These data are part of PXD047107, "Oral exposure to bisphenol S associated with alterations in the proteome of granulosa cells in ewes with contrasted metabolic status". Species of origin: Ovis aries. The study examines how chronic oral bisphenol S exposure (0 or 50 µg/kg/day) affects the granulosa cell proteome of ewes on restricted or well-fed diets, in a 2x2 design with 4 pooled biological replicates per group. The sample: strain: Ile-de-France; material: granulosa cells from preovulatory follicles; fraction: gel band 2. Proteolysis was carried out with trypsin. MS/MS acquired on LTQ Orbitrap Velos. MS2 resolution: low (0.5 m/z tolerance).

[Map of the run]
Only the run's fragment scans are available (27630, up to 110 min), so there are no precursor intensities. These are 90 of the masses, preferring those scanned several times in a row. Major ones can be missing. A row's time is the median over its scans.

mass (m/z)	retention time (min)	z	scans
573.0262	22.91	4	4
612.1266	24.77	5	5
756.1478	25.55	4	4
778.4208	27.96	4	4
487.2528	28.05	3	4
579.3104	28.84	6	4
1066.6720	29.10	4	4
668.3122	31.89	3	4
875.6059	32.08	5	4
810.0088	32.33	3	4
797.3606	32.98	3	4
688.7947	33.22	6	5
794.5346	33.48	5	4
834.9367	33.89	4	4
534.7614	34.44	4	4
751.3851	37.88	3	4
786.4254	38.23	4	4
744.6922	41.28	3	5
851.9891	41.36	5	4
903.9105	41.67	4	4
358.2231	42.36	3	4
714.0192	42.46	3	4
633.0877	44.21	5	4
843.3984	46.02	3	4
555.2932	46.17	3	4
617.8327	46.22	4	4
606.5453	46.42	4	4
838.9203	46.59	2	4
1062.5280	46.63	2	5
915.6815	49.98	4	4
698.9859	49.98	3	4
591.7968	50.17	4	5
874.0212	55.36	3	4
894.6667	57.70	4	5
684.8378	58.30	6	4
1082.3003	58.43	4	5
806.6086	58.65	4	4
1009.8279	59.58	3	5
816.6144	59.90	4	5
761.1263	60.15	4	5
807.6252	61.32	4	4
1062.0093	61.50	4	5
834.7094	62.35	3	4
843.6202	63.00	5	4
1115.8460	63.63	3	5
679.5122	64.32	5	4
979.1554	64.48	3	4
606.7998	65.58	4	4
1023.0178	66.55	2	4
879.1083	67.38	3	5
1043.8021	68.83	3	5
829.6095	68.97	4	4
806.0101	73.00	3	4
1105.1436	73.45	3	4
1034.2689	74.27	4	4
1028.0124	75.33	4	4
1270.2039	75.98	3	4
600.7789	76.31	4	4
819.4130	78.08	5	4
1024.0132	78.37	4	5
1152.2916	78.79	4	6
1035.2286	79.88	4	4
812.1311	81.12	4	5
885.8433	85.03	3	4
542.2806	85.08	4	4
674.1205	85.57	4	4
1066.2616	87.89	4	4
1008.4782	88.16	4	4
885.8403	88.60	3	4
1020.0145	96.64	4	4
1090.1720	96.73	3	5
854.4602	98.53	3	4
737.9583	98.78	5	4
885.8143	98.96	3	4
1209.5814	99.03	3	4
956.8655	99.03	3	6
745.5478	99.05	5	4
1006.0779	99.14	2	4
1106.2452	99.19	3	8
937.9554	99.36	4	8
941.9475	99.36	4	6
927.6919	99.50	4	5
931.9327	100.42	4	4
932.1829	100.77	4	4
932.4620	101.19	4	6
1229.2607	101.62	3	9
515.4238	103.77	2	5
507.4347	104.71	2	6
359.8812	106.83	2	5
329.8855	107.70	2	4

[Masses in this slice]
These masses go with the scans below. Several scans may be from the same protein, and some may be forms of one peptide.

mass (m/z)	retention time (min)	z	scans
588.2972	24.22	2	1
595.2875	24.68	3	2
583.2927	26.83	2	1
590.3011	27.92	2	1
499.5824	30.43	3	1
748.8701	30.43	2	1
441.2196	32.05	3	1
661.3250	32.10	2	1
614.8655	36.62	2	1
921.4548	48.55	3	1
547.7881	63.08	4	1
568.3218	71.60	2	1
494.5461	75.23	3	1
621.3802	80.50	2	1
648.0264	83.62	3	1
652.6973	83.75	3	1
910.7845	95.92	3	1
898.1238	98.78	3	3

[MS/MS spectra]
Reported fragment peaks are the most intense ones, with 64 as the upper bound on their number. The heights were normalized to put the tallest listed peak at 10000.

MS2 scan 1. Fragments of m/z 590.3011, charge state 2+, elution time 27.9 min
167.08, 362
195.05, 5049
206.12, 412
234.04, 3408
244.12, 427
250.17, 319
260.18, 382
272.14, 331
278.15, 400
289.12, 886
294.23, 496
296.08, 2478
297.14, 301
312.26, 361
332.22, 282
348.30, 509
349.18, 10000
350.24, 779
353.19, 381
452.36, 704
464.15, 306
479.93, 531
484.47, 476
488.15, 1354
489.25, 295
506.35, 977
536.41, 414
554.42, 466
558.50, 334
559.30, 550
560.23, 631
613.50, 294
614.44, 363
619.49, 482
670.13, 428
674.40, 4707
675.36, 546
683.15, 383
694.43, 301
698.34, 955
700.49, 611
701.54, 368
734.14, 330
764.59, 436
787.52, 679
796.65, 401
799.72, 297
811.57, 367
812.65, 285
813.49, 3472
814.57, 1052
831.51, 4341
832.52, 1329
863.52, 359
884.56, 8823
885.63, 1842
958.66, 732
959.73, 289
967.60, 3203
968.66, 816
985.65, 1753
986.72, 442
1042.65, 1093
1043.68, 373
Best hit: HGTPLPIDC(pam)R, 75%
Peak assignments:
167.08  a2
195.05  b2
278.15  b3-H2O
296.08  b3
332.22  y2-NH3
349.18  y2
350.24  y2 iso1
464.15  y3
506.35  b5
559.30  y4-H2O
560.23  y4-NH3
674.40  y5
675.36  y5 iso1
698.34  b7-H2O
787.52  y6
813.49  b8-H2O
814.57  b8-H2O iso1
831.51  b8
832.52  b8 iso1
884.56  y7
885.63  y7 iso1
985.65  y8
986.72  y8 iso1
1042.65  y9
1043.68  y9 iso1

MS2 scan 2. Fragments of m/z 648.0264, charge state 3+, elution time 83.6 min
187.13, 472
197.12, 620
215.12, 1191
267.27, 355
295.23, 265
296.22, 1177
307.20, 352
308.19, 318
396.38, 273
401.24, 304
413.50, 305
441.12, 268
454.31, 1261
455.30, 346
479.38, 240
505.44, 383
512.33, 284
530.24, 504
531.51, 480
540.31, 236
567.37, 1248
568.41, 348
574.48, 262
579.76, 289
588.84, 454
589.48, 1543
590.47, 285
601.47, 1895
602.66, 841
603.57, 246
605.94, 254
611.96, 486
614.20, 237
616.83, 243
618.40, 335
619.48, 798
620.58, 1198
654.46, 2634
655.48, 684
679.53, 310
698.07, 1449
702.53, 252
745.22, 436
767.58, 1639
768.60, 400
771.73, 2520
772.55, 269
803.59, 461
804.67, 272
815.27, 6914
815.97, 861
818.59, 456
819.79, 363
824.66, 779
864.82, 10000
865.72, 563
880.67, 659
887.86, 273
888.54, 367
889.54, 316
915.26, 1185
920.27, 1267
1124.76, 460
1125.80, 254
Best hit: LTVSFNRPFLISIFC(cam)K, 99%
Peak assignments:
215.12  b2
296.22  b3-H2O
307.20  y2
401.24  b4
454.31  y3
455.30  y3 iso1
567.37  y4
568.41  y4 iso1
654.46  y5
655.48  y5 iso1
698.07  y11 2+
745.22  b13 2+
767.58  y6
768.60  y6 iso1
771.73  y12 2+
815.27  y13 2+
864.82  y14 2+
880.67  y7
915.26  y15 2+
1124.76  y9
1125.80  y9 iso1

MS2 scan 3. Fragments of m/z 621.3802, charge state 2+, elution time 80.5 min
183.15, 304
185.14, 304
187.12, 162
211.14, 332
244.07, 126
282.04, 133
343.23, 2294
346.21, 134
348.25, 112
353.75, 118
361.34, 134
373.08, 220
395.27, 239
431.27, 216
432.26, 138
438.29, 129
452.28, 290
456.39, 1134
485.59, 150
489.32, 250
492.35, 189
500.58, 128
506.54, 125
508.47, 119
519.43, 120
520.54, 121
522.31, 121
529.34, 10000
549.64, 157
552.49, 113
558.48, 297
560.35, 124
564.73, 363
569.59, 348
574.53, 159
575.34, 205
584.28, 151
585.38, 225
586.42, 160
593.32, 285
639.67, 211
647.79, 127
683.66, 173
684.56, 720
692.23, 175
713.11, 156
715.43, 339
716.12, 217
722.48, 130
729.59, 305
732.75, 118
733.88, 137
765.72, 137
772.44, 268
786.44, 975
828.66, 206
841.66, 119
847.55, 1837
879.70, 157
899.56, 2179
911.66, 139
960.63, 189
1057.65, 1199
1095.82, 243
Best hit: LAPIYDLIPVK, 99%
Peak assignments:
185.14  b2
343.23  y3
395.27  b4
456.39  y4
529.34  y9 2+
558.48  b5
569.59  y5
684.56  y6
786.44  b7
847.55  y7
899.56  b8
1057.65  y9
1095.82  b10

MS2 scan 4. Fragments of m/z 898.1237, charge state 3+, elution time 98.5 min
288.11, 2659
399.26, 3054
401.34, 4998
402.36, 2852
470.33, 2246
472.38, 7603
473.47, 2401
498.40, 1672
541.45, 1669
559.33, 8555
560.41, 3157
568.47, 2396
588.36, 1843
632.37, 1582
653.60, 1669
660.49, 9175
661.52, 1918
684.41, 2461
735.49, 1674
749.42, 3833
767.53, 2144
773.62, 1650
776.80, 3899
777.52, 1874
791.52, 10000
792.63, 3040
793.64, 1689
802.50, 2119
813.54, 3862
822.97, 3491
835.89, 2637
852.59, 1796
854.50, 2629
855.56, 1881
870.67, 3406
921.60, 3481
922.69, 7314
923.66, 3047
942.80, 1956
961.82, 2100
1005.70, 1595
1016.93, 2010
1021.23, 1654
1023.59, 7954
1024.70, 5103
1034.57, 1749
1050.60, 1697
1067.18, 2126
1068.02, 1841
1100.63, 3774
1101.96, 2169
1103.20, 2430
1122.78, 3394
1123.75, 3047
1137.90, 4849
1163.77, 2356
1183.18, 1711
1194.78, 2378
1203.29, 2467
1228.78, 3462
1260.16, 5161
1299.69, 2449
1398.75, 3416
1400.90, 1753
Best hit: AVLDVGEEGTEGAAVTAVTMMTSALLR, 99%
Peak assignments:
399.26  b4
401.34  y3
470.33  a5
472.38  y4
473.47  y4 iso1
498.40  b5
541.45  y5-H2O
559.33  y5
560.41  y5 iso1
660.49  y6
661.52  y6 iso1
684.41  b7
791.52  y7
792.63  y7 iso1
813.54  b8
852.59  y17-H2O 2+ or b9-H2O
922.69  y8
923.66  y8 iso1
1016.93  b21 2+
1023.59  y9
1024.70  y9 iso1
1100.63  b11
1122.78  y10
1123.75  y10 iso1
1137.90  b24-H2O 2+
1203.29  b25 2+
1228.78  b13
1299.69  b14
1398.75  b15

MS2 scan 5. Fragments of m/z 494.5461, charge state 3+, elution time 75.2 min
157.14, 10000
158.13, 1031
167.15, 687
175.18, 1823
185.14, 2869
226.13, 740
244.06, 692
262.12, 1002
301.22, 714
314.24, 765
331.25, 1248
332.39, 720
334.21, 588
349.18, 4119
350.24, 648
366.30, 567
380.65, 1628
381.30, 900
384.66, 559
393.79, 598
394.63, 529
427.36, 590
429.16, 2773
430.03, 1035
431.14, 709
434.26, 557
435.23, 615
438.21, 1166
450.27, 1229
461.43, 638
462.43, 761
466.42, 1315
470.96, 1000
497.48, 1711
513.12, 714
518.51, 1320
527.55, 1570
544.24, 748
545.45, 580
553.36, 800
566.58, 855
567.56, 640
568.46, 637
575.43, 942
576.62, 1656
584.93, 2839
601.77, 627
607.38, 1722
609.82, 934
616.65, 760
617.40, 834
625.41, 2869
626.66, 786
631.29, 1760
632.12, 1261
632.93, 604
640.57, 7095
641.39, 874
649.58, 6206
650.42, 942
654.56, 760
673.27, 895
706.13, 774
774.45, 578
Best hit: AIEDYINEFSSR + a calcium ion in place of two protons (+37.947 Da) (site open), 90%
Peak assignments:
157.14  a2 or y1-H2O
167.15  b2-H2O
175.18  y1
185.14  b2
262.12  y2
314.24  b3
349.18  y3
350.24  y3 iso1
429.16  b4
430.03  b4 iso1
527.55  y8 2+
584.93  y9 2+
601.77  b10-H2O 2+
649.58  y10 2+

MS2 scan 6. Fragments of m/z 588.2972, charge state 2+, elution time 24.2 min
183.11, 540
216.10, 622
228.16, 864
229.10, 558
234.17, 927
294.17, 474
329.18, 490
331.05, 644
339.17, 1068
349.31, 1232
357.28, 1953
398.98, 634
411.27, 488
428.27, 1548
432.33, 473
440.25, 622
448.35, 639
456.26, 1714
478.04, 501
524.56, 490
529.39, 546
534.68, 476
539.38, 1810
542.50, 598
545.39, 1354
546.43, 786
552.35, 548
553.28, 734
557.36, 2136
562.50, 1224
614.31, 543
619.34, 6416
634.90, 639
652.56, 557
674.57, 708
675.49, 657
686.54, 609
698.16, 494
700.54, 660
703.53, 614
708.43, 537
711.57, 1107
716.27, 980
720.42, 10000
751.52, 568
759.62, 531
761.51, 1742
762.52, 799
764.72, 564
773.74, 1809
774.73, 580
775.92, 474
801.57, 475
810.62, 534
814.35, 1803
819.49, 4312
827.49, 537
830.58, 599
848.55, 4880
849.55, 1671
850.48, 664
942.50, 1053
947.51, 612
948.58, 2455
Best hit: AGVEVTGNVDSK, 99%
Peak assignments:
216.10  y2-H2O
228.16  b3
234.17  y2
329.18  a4
339.17  b4-H2O
349.31  y3
357.28  b4
428.27  a5
448.35  y4
456.26  b5
529.39  a6
539.38  b6-H2O
545.39  y5-NH3
557.36  b6
562.50  y5
614.31  b7
619.34  y6
720.42  y7
819.49  y8
827.49  b9
942.50  b10
948.58  y9

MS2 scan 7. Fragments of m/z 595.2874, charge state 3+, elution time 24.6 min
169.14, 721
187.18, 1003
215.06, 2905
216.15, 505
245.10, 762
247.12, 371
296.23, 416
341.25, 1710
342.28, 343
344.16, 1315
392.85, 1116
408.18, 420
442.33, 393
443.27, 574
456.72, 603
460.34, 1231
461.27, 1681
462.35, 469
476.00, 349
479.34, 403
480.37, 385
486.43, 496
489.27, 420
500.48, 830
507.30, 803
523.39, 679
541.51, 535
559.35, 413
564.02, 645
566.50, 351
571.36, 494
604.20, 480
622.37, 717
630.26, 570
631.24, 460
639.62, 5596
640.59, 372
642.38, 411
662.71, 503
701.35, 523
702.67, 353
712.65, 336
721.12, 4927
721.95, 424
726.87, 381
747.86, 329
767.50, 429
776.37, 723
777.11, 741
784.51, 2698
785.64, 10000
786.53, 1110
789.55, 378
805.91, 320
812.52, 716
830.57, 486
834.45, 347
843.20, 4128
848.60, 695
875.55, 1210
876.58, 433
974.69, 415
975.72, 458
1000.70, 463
Best hit: VDEYDYSKPVQGQQK, 99%
Peak assignments:
187.18  a2
215.06  b2
344.16  b3
392.85  y7 2+
442.33  y4-H2O
460.34  y4
489.27  b4-H2O
500.48  y9 2+
507.30  b4
622.37  b5
639.62  y11 2+
721.12  y12 2+
784.51  y7
785.64  y13 2+
843.20  y14 2+

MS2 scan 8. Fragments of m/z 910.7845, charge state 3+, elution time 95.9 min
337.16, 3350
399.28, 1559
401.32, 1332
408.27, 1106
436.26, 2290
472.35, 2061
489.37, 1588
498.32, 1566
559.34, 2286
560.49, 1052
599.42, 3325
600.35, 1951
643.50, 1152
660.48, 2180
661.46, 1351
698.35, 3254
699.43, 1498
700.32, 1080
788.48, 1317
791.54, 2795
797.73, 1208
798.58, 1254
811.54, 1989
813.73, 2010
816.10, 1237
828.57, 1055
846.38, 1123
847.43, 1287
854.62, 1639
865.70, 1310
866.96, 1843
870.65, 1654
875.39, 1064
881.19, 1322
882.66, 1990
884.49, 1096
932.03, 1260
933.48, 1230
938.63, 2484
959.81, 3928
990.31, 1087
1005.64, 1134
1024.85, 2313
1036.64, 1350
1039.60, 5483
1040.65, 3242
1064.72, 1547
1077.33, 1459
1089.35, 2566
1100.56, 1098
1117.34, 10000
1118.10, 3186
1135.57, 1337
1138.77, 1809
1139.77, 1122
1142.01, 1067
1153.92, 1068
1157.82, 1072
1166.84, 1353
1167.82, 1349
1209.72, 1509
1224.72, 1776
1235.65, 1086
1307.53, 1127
Best hit: unassigned

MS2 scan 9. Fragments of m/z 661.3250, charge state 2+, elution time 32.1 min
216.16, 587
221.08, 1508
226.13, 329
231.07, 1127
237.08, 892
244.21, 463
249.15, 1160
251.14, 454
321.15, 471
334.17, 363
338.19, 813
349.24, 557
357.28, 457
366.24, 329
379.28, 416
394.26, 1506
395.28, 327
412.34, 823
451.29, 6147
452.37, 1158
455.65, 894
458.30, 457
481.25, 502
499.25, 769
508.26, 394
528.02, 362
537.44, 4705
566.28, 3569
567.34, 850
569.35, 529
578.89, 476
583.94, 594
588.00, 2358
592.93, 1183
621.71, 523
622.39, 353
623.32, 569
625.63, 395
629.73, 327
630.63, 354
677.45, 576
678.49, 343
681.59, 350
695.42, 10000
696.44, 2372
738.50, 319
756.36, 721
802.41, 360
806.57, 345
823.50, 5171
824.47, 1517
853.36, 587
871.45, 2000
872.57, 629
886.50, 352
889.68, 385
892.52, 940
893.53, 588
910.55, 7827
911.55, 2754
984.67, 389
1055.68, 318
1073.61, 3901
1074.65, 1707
Best hit: FTYSKEDIYR, 99%
Peak assignments:
221.08  a2
231.07  b2-H2O
249.15  b2
321.15  y2-NH3
338.19  y2
394.26  b3-H2O
395.28  b3-H2O iso1
412.34  b3
451.29  y3
452.37  y3 iso1
455.65  y7 2+
481.25  b4-H2O
499.25  b4
537.44  y8 2+
566.28  y4
567.34  y4 iso1
588.00  y9 2+
677.45  y5-H2O
695.42  y5
696.44  y5 iso1
738.50  b6-H2O
756.36  b6
823.50  y6
824.47  y6 iso1
853.36  b7-H2O
871.45  b7
872.57  b7 iso1
892.52  y7-H2O
910.55  y7
911.55  y7 iso1
984.67  b8
1073.61  y8
1074.65  y8 iso1

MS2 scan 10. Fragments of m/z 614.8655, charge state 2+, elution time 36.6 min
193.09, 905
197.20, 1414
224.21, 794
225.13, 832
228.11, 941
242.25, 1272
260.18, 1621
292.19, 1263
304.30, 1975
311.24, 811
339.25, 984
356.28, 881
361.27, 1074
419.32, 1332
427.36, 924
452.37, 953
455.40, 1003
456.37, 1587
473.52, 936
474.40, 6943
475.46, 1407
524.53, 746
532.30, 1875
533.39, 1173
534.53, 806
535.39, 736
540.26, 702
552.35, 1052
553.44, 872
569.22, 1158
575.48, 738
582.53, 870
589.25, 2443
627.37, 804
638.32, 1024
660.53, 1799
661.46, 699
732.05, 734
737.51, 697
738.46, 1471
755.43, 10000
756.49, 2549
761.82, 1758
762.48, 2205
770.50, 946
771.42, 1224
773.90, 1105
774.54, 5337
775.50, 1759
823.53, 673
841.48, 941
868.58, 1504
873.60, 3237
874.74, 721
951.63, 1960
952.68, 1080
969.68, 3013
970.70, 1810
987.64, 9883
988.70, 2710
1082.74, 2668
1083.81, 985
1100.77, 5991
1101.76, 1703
Best hit: KLNVNADLTIK, 99%
Peak assignments:
224.21  b2-H2O
242.25  b2
260.18  y2
339.25  b3-NH3
356.28  b3
361.27  y3
427.36  a4
455.40  b4
456.37  y4-H2O
474.40  y4
475.46  y4 iso1
552.35  b5-NH3
660.53  y6
661.46  y6 iso1
737.51  b7-H2O
738.46  b7-NH3
755.43  b7
774.54  y7
775.50  y7 iso1
868.58  b8
873.60  y8
874.74  y8 iso1
951.63  b9-H2O
952.68  b9-H2O iso1
969.68  b9
970.70  b9 iso1
987.64  y9
988.70  y9 iso1
1082.74  b10
1083.81  b10 iso1
1100.77  y10
1101.76  y10 iso1

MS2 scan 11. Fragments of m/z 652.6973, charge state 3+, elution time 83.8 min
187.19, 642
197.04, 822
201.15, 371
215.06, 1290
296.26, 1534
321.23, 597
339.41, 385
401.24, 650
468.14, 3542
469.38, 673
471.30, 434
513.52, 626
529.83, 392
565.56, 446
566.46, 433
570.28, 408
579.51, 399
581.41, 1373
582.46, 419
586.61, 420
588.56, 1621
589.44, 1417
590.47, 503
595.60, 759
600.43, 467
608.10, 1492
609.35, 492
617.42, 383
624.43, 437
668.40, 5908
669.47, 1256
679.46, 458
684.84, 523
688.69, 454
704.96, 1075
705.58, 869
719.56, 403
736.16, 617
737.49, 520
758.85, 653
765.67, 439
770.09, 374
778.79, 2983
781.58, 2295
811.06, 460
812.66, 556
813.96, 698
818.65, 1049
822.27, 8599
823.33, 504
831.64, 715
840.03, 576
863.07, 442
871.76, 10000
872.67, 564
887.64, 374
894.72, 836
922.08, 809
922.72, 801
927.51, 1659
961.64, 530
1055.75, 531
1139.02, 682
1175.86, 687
Relative to scan 2, the neutral mass is about 14.01 Da heavier. Shared peaks include that scan's b2 and b4. Shifted by that mass: that scan's y2 to 321.23, y3 to 468.14, y4 to 581.41, y5 to 668.40, y6 to 781.58.
Best hit: LTVSFNRPFLISIFC(pam)K, 75%
Peak assignments:
187.19  a2
215.06  b2
296.26  b3-H2O
321.23  y2
401.24  b4
468.14  y3
581.41  y4
582.46  y4 iso1
588.56  b10 2+
668.40  y5
669.47  y5 iso1
688.69  b12 2+
704.96  y11 2+
778.79  y12 2+
781.58  y6
818.65  b7 or b14 2+
822.27  y13 2+
871.76  y14 2+
894.72  y7
922.08  y15 2+
1175.86  b10

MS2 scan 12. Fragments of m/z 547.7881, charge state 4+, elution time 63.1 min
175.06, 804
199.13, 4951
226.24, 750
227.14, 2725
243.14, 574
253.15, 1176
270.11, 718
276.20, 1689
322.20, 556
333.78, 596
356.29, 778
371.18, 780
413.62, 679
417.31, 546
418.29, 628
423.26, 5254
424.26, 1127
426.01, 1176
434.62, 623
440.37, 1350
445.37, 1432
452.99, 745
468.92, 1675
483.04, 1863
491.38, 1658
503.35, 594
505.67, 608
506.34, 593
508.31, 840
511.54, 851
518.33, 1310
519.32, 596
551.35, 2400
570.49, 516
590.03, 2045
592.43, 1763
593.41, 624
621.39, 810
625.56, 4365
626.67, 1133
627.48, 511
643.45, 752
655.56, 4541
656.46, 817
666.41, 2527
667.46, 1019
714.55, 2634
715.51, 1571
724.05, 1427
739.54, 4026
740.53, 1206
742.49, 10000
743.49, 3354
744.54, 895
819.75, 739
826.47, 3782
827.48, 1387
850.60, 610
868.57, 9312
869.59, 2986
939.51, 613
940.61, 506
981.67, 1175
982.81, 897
Best hit: LRFEPVHGLEAIC(cam)DKFTR, 99%
Peak assignments:
175.06  y1
253.15  b2-NH3
270.11  b2
276.20  y2
322.20  b5 2+
333.78  y5 2+
417.31  b3
423.26  y3
424.26  y3 iso1
440.37  b7 2+
468.92  b8 2+
483.04  y12 3+
508.31  b13 3+
518.33  a4
551.35  y4
570.49  y9 2+
590.03  b10 2+
625.56  b11 2+
643.45  b5
655.56  y11 2+
666.41  y5
667.46  y5 iso1
724.05  y12 2+
742.49  b6
743.49  b6 iso1
826.47  y6
827.48  y6 iso1
939.51  y7

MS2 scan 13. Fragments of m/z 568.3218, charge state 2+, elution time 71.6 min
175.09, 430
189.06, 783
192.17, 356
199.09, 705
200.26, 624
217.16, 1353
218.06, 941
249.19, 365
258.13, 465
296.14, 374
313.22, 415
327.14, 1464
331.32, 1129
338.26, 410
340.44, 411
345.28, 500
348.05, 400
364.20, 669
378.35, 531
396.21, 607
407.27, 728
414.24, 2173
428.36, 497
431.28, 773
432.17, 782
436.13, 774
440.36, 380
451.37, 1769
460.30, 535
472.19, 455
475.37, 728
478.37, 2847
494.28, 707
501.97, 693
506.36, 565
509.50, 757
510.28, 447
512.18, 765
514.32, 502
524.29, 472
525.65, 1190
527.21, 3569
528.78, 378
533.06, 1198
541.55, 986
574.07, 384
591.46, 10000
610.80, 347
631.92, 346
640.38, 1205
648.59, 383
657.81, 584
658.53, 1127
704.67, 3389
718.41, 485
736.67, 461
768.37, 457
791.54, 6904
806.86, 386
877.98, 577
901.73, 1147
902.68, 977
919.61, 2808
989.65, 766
Best hit: DTQSIIFLAK, 99%
Peak assignments:
189.06  a2
199.09  b2-H2O
217.16  b2
327.14  b3-H2O
331.32  y3
345.28  b3
414.24  b4-H2O
432.17  b4
451.37  y8-H2O 2+
478.37  y4
527.21  b5-H2O
591.46  y5
640.38  b6-H2O
658.53  b6
704.67  y6
791.54  y7
919.61  y8
989.65  b9

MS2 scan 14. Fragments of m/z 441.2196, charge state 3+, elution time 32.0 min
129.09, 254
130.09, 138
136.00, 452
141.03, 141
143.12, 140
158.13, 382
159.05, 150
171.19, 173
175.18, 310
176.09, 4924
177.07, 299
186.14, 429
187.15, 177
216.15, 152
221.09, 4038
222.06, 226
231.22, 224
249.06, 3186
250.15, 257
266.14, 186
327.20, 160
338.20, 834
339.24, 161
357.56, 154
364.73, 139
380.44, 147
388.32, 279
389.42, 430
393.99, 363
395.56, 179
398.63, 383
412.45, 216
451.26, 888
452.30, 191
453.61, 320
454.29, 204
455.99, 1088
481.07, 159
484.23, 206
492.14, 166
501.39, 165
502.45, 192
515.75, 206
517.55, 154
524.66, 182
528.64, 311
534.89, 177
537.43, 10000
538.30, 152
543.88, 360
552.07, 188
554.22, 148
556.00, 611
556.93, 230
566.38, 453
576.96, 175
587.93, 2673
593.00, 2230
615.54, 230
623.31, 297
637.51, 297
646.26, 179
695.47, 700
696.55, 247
Same neutral mass as scan 9, at another charge and at about the same time. The peaks in common include scan 9's b2, y2, y3, y4, y5, y7 2+, y8 2+ and y9 2+.
Best hit: FTYSKEDIYR, 99%
Peak assignments:
158.13  y1-NH3
175.18  y1
221.09  a2
231.22  b2-H2O
249.06  b2
338.20  y2
451.26  y3
452.30  y3 iso1
455.99  y7 2+
537.43  y8 2+
566.38  y4
587.93  y9 2+
695.47  y5
696.55  y5 iso1

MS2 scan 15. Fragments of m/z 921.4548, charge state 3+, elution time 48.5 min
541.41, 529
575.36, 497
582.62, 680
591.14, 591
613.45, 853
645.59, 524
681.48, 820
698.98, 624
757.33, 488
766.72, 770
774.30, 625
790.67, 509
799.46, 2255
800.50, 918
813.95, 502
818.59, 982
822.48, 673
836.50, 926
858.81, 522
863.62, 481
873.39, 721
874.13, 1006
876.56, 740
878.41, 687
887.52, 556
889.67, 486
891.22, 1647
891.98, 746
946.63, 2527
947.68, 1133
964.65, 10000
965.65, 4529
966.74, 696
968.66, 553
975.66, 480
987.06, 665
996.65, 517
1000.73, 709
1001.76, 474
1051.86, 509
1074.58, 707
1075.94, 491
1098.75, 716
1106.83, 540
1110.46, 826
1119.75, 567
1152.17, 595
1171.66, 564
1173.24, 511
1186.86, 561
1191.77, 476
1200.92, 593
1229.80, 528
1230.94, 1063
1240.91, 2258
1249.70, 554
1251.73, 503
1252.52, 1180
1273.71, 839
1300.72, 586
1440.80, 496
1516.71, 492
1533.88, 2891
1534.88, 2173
Best hit: IFTNDADFSGITNDHKPAVSQVVHK and a sodium ion in place of a proton (+21.982 Da), position not fixed by the fragments, 40%
Peak assignments:
613.45  b5
799.46  b7
800.50  b7 iso1
891.22  b16-H2O 2+
946.63  b8
947.68  b8 iso1
964.65  y9
965.65  y9 iso1
1229.80  y11
1251.73  y23 2+
1533.88  b14
1534.88  b14 iso1

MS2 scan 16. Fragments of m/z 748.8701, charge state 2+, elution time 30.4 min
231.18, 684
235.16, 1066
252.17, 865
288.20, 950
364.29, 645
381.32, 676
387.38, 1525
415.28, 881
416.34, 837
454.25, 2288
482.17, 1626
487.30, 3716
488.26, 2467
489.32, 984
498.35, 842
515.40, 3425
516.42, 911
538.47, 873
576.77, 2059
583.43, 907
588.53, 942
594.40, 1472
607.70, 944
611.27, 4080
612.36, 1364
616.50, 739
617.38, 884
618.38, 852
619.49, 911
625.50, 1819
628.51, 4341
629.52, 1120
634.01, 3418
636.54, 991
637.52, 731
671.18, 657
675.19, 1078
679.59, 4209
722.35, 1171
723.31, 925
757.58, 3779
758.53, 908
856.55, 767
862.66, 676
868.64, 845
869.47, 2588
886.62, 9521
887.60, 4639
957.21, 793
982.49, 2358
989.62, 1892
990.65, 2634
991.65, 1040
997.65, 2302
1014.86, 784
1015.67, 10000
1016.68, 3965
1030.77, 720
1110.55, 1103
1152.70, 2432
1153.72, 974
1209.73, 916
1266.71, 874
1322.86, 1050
Best hit: TENHEEEIQVLR, 99%
Peak assignments:
231.18  b2
288.20  y2
387.38  y3
454.25  a4
482.17  b4
498.35  y4-NH3
515.40  y4
516.42  y4 iso1
583.43  a5
594.40  b5-NH3
611.27  b5
612.36  b5 iso1
628.51  y5
629.52  y5 iso1
634.01  y10 2+
722.35  b6-H2O
757.58  y6
758.53  y6 iso1
869.47  b7
886.62  y7
887.60  y7 iso1
982.49  b8
997.65  y8-H2O
1015.67  y8
1016.68  y8 iso1
1110.55  b9
1152.70  y9
1153.72  y9 iso1
1209.73  b10
1266.71  y10
1322.86  b11

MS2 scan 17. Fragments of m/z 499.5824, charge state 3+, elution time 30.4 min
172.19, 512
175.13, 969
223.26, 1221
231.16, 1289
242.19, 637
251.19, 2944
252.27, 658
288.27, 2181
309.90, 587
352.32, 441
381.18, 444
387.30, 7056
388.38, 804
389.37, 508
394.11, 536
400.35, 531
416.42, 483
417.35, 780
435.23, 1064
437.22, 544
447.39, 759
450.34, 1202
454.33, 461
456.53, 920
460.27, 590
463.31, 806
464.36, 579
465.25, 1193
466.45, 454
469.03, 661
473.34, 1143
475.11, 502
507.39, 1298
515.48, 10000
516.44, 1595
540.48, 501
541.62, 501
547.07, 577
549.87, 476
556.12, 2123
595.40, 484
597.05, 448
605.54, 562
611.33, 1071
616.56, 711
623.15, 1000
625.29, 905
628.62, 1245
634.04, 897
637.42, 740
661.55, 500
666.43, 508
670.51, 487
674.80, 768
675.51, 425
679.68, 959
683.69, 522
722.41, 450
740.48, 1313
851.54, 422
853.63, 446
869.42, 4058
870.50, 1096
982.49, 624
Same neutral mass as scan 16, at another charge and at about the same time. The peaks in common include scan 16's b5, b7, b8, y2, y3, y4, y5 and y10 2+.
Best hit: TENHEEEIQVLR, 99%
Peak assignments:
175.13  y1
231.16  b2
288.27  y2
387.30  y3
388.38  y3 iso1
435.23  b7 2+
454.33  a4
465.25  b4-NH3
466.45  b4-NH3 iso1
515.48  y4
516.44  y4 iso1
556.12  b9 2+
605.54  b10 2+
611.33  b5
628.62  y5
634.04  y10 2+
740.48  y6-NH3 or b6
869.42  b7
870.50  b7 iso1
982.49  b8

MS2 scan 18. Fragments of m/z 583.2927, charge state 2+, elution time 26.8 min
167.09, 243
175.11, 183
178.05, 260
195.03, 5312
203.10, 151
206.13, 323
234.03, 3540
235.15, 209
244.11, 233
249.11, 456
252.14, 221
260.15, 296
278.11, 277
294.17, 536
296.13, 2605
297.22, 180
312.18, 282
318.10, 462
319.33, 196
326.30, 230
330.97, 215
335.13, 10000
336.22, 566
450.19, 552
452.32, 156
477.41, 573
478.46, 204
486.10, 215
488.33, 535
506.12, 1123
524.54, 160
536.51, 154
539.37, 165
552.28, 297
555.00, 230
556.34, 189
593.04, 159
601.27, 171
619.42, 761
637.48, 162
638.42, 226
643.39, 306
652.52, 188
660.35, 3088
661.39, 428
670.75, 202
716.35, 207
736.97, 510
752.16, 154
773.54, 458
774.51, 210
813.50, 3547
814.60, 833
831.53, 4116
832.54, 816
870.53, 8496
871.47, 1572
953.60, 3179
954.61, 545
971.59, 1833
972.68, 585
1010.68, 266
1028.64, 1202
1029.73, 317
Best hit: HGTPLPIDC(cam)R, 99%
Peak assignments:
167.09  a2
175.11  y1
195.03  b2
278.11  b3-H2O
296.13  b3
318.10  y2-NH3
335.13  y2
450.19  y3
488.33  b5-H2O
506.12  b5 or y9-H2O 2+
643.39  y5-NH3
660.35  y5
661.39  y5 iso1
716.35  b7
773.54  y6
774.51  y6 iso1
813.50  b8-H2O
814.60  b8-H2O iso1
831.53  b8
832.54  b8 iso1
870.53  y7
871.47  y7 iso1
971.59  y8
972.68  y8 iso1
1028.64  y9
1029.73  y9 iso1

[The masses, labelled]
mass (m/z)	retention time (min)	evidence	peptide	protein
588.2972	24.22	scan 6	AGVEVTGNVDSK	Complement component C9 (A0A835ZRX6)
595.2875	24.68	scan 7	VDEYDYSKPVQGQQK	SDHA
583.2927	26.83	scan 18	HGTPLPIDC(cam)R	Complement component C9 (A0A835ZRX6)
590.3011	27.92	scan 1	HGTPLPIDC(pam)R (uncertain)	Complement component C9 (A0A835ZRX6), if the peptide is right
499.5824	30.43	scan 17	TENHEEEIQVLR	Complement component C9 (A0A835ZRX6)
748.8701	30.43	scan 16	TENHEEEIQVLR	Complement component C9 (A0A835ZRX6)
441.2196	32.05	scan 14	FTYSKEDIYR	Complement component C9 (A0A835ZRX6)
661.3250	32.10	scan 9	FTYSKEDIYR	Complement component C9 (A0A835ZRX6)
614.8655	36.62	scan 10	KLNVNADLTIK	Complement component C9 (A0A835ZRX6)
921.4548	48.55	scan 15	IFTNDADFSGITNDHKPAVSQVVHK + a sodium ion in place of a proton (+21.982 Da) (site open) (only a guess)	Uncharacterized protein (A0AC11BDH1), if the peptide is right
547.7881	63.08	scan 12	LRFEPVHGLEAIC(cam)DKFTR	Delta(24)-sterol reductase (A0A6P3DYB3)
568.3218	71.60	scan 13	DTQSIIFLAK	Uncharacterized protein (A0AC11BDH1)
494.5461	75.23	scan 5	AIEDYINEFSSR plus a calcium ion in place of two protons (+37.947 Da), site not determined	Complement component C9 (A0A835ZRX6)
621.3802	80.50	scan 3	LAPIYDLIPVK	Complement component C9 (A0A835ZRX6)
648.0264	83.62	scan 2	LTVSFNRPFLISIFC(cam)K	Uncharacterized protein (A0AC11BDH1)
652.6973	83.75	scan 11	LTVSFNRPFLISIFC(pam)K (uncertain)	Uncharacterized protein (A0AC11BDH1), if the peptide is right
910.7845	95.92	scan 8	unknown	-
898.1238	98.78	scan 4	AVLDVGEEGTEGAAVTAVTMMTSALLR	Uncharacterized protein (A0AC11BDH1)

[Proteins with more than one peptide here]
- Scans 2, 4 and 13: 3 peptides of Uncharacterized protein (A0AC11BDH1). These scans cover residues 416-468 of its 475 residues. Scans 11 and 15 may belong here too.
- Scans 3, 5, 6, 9, 10, 14, 16, 17 and 18: 7 peptides of Complement component C9 (JEQ12_006902, A0A835ZRX6). These scans cover residues 33-42, 212-223, 230-240, 277-286, 396-407, 478-488 and 502-513 of its 548 residues. Scan 1 may belong here too.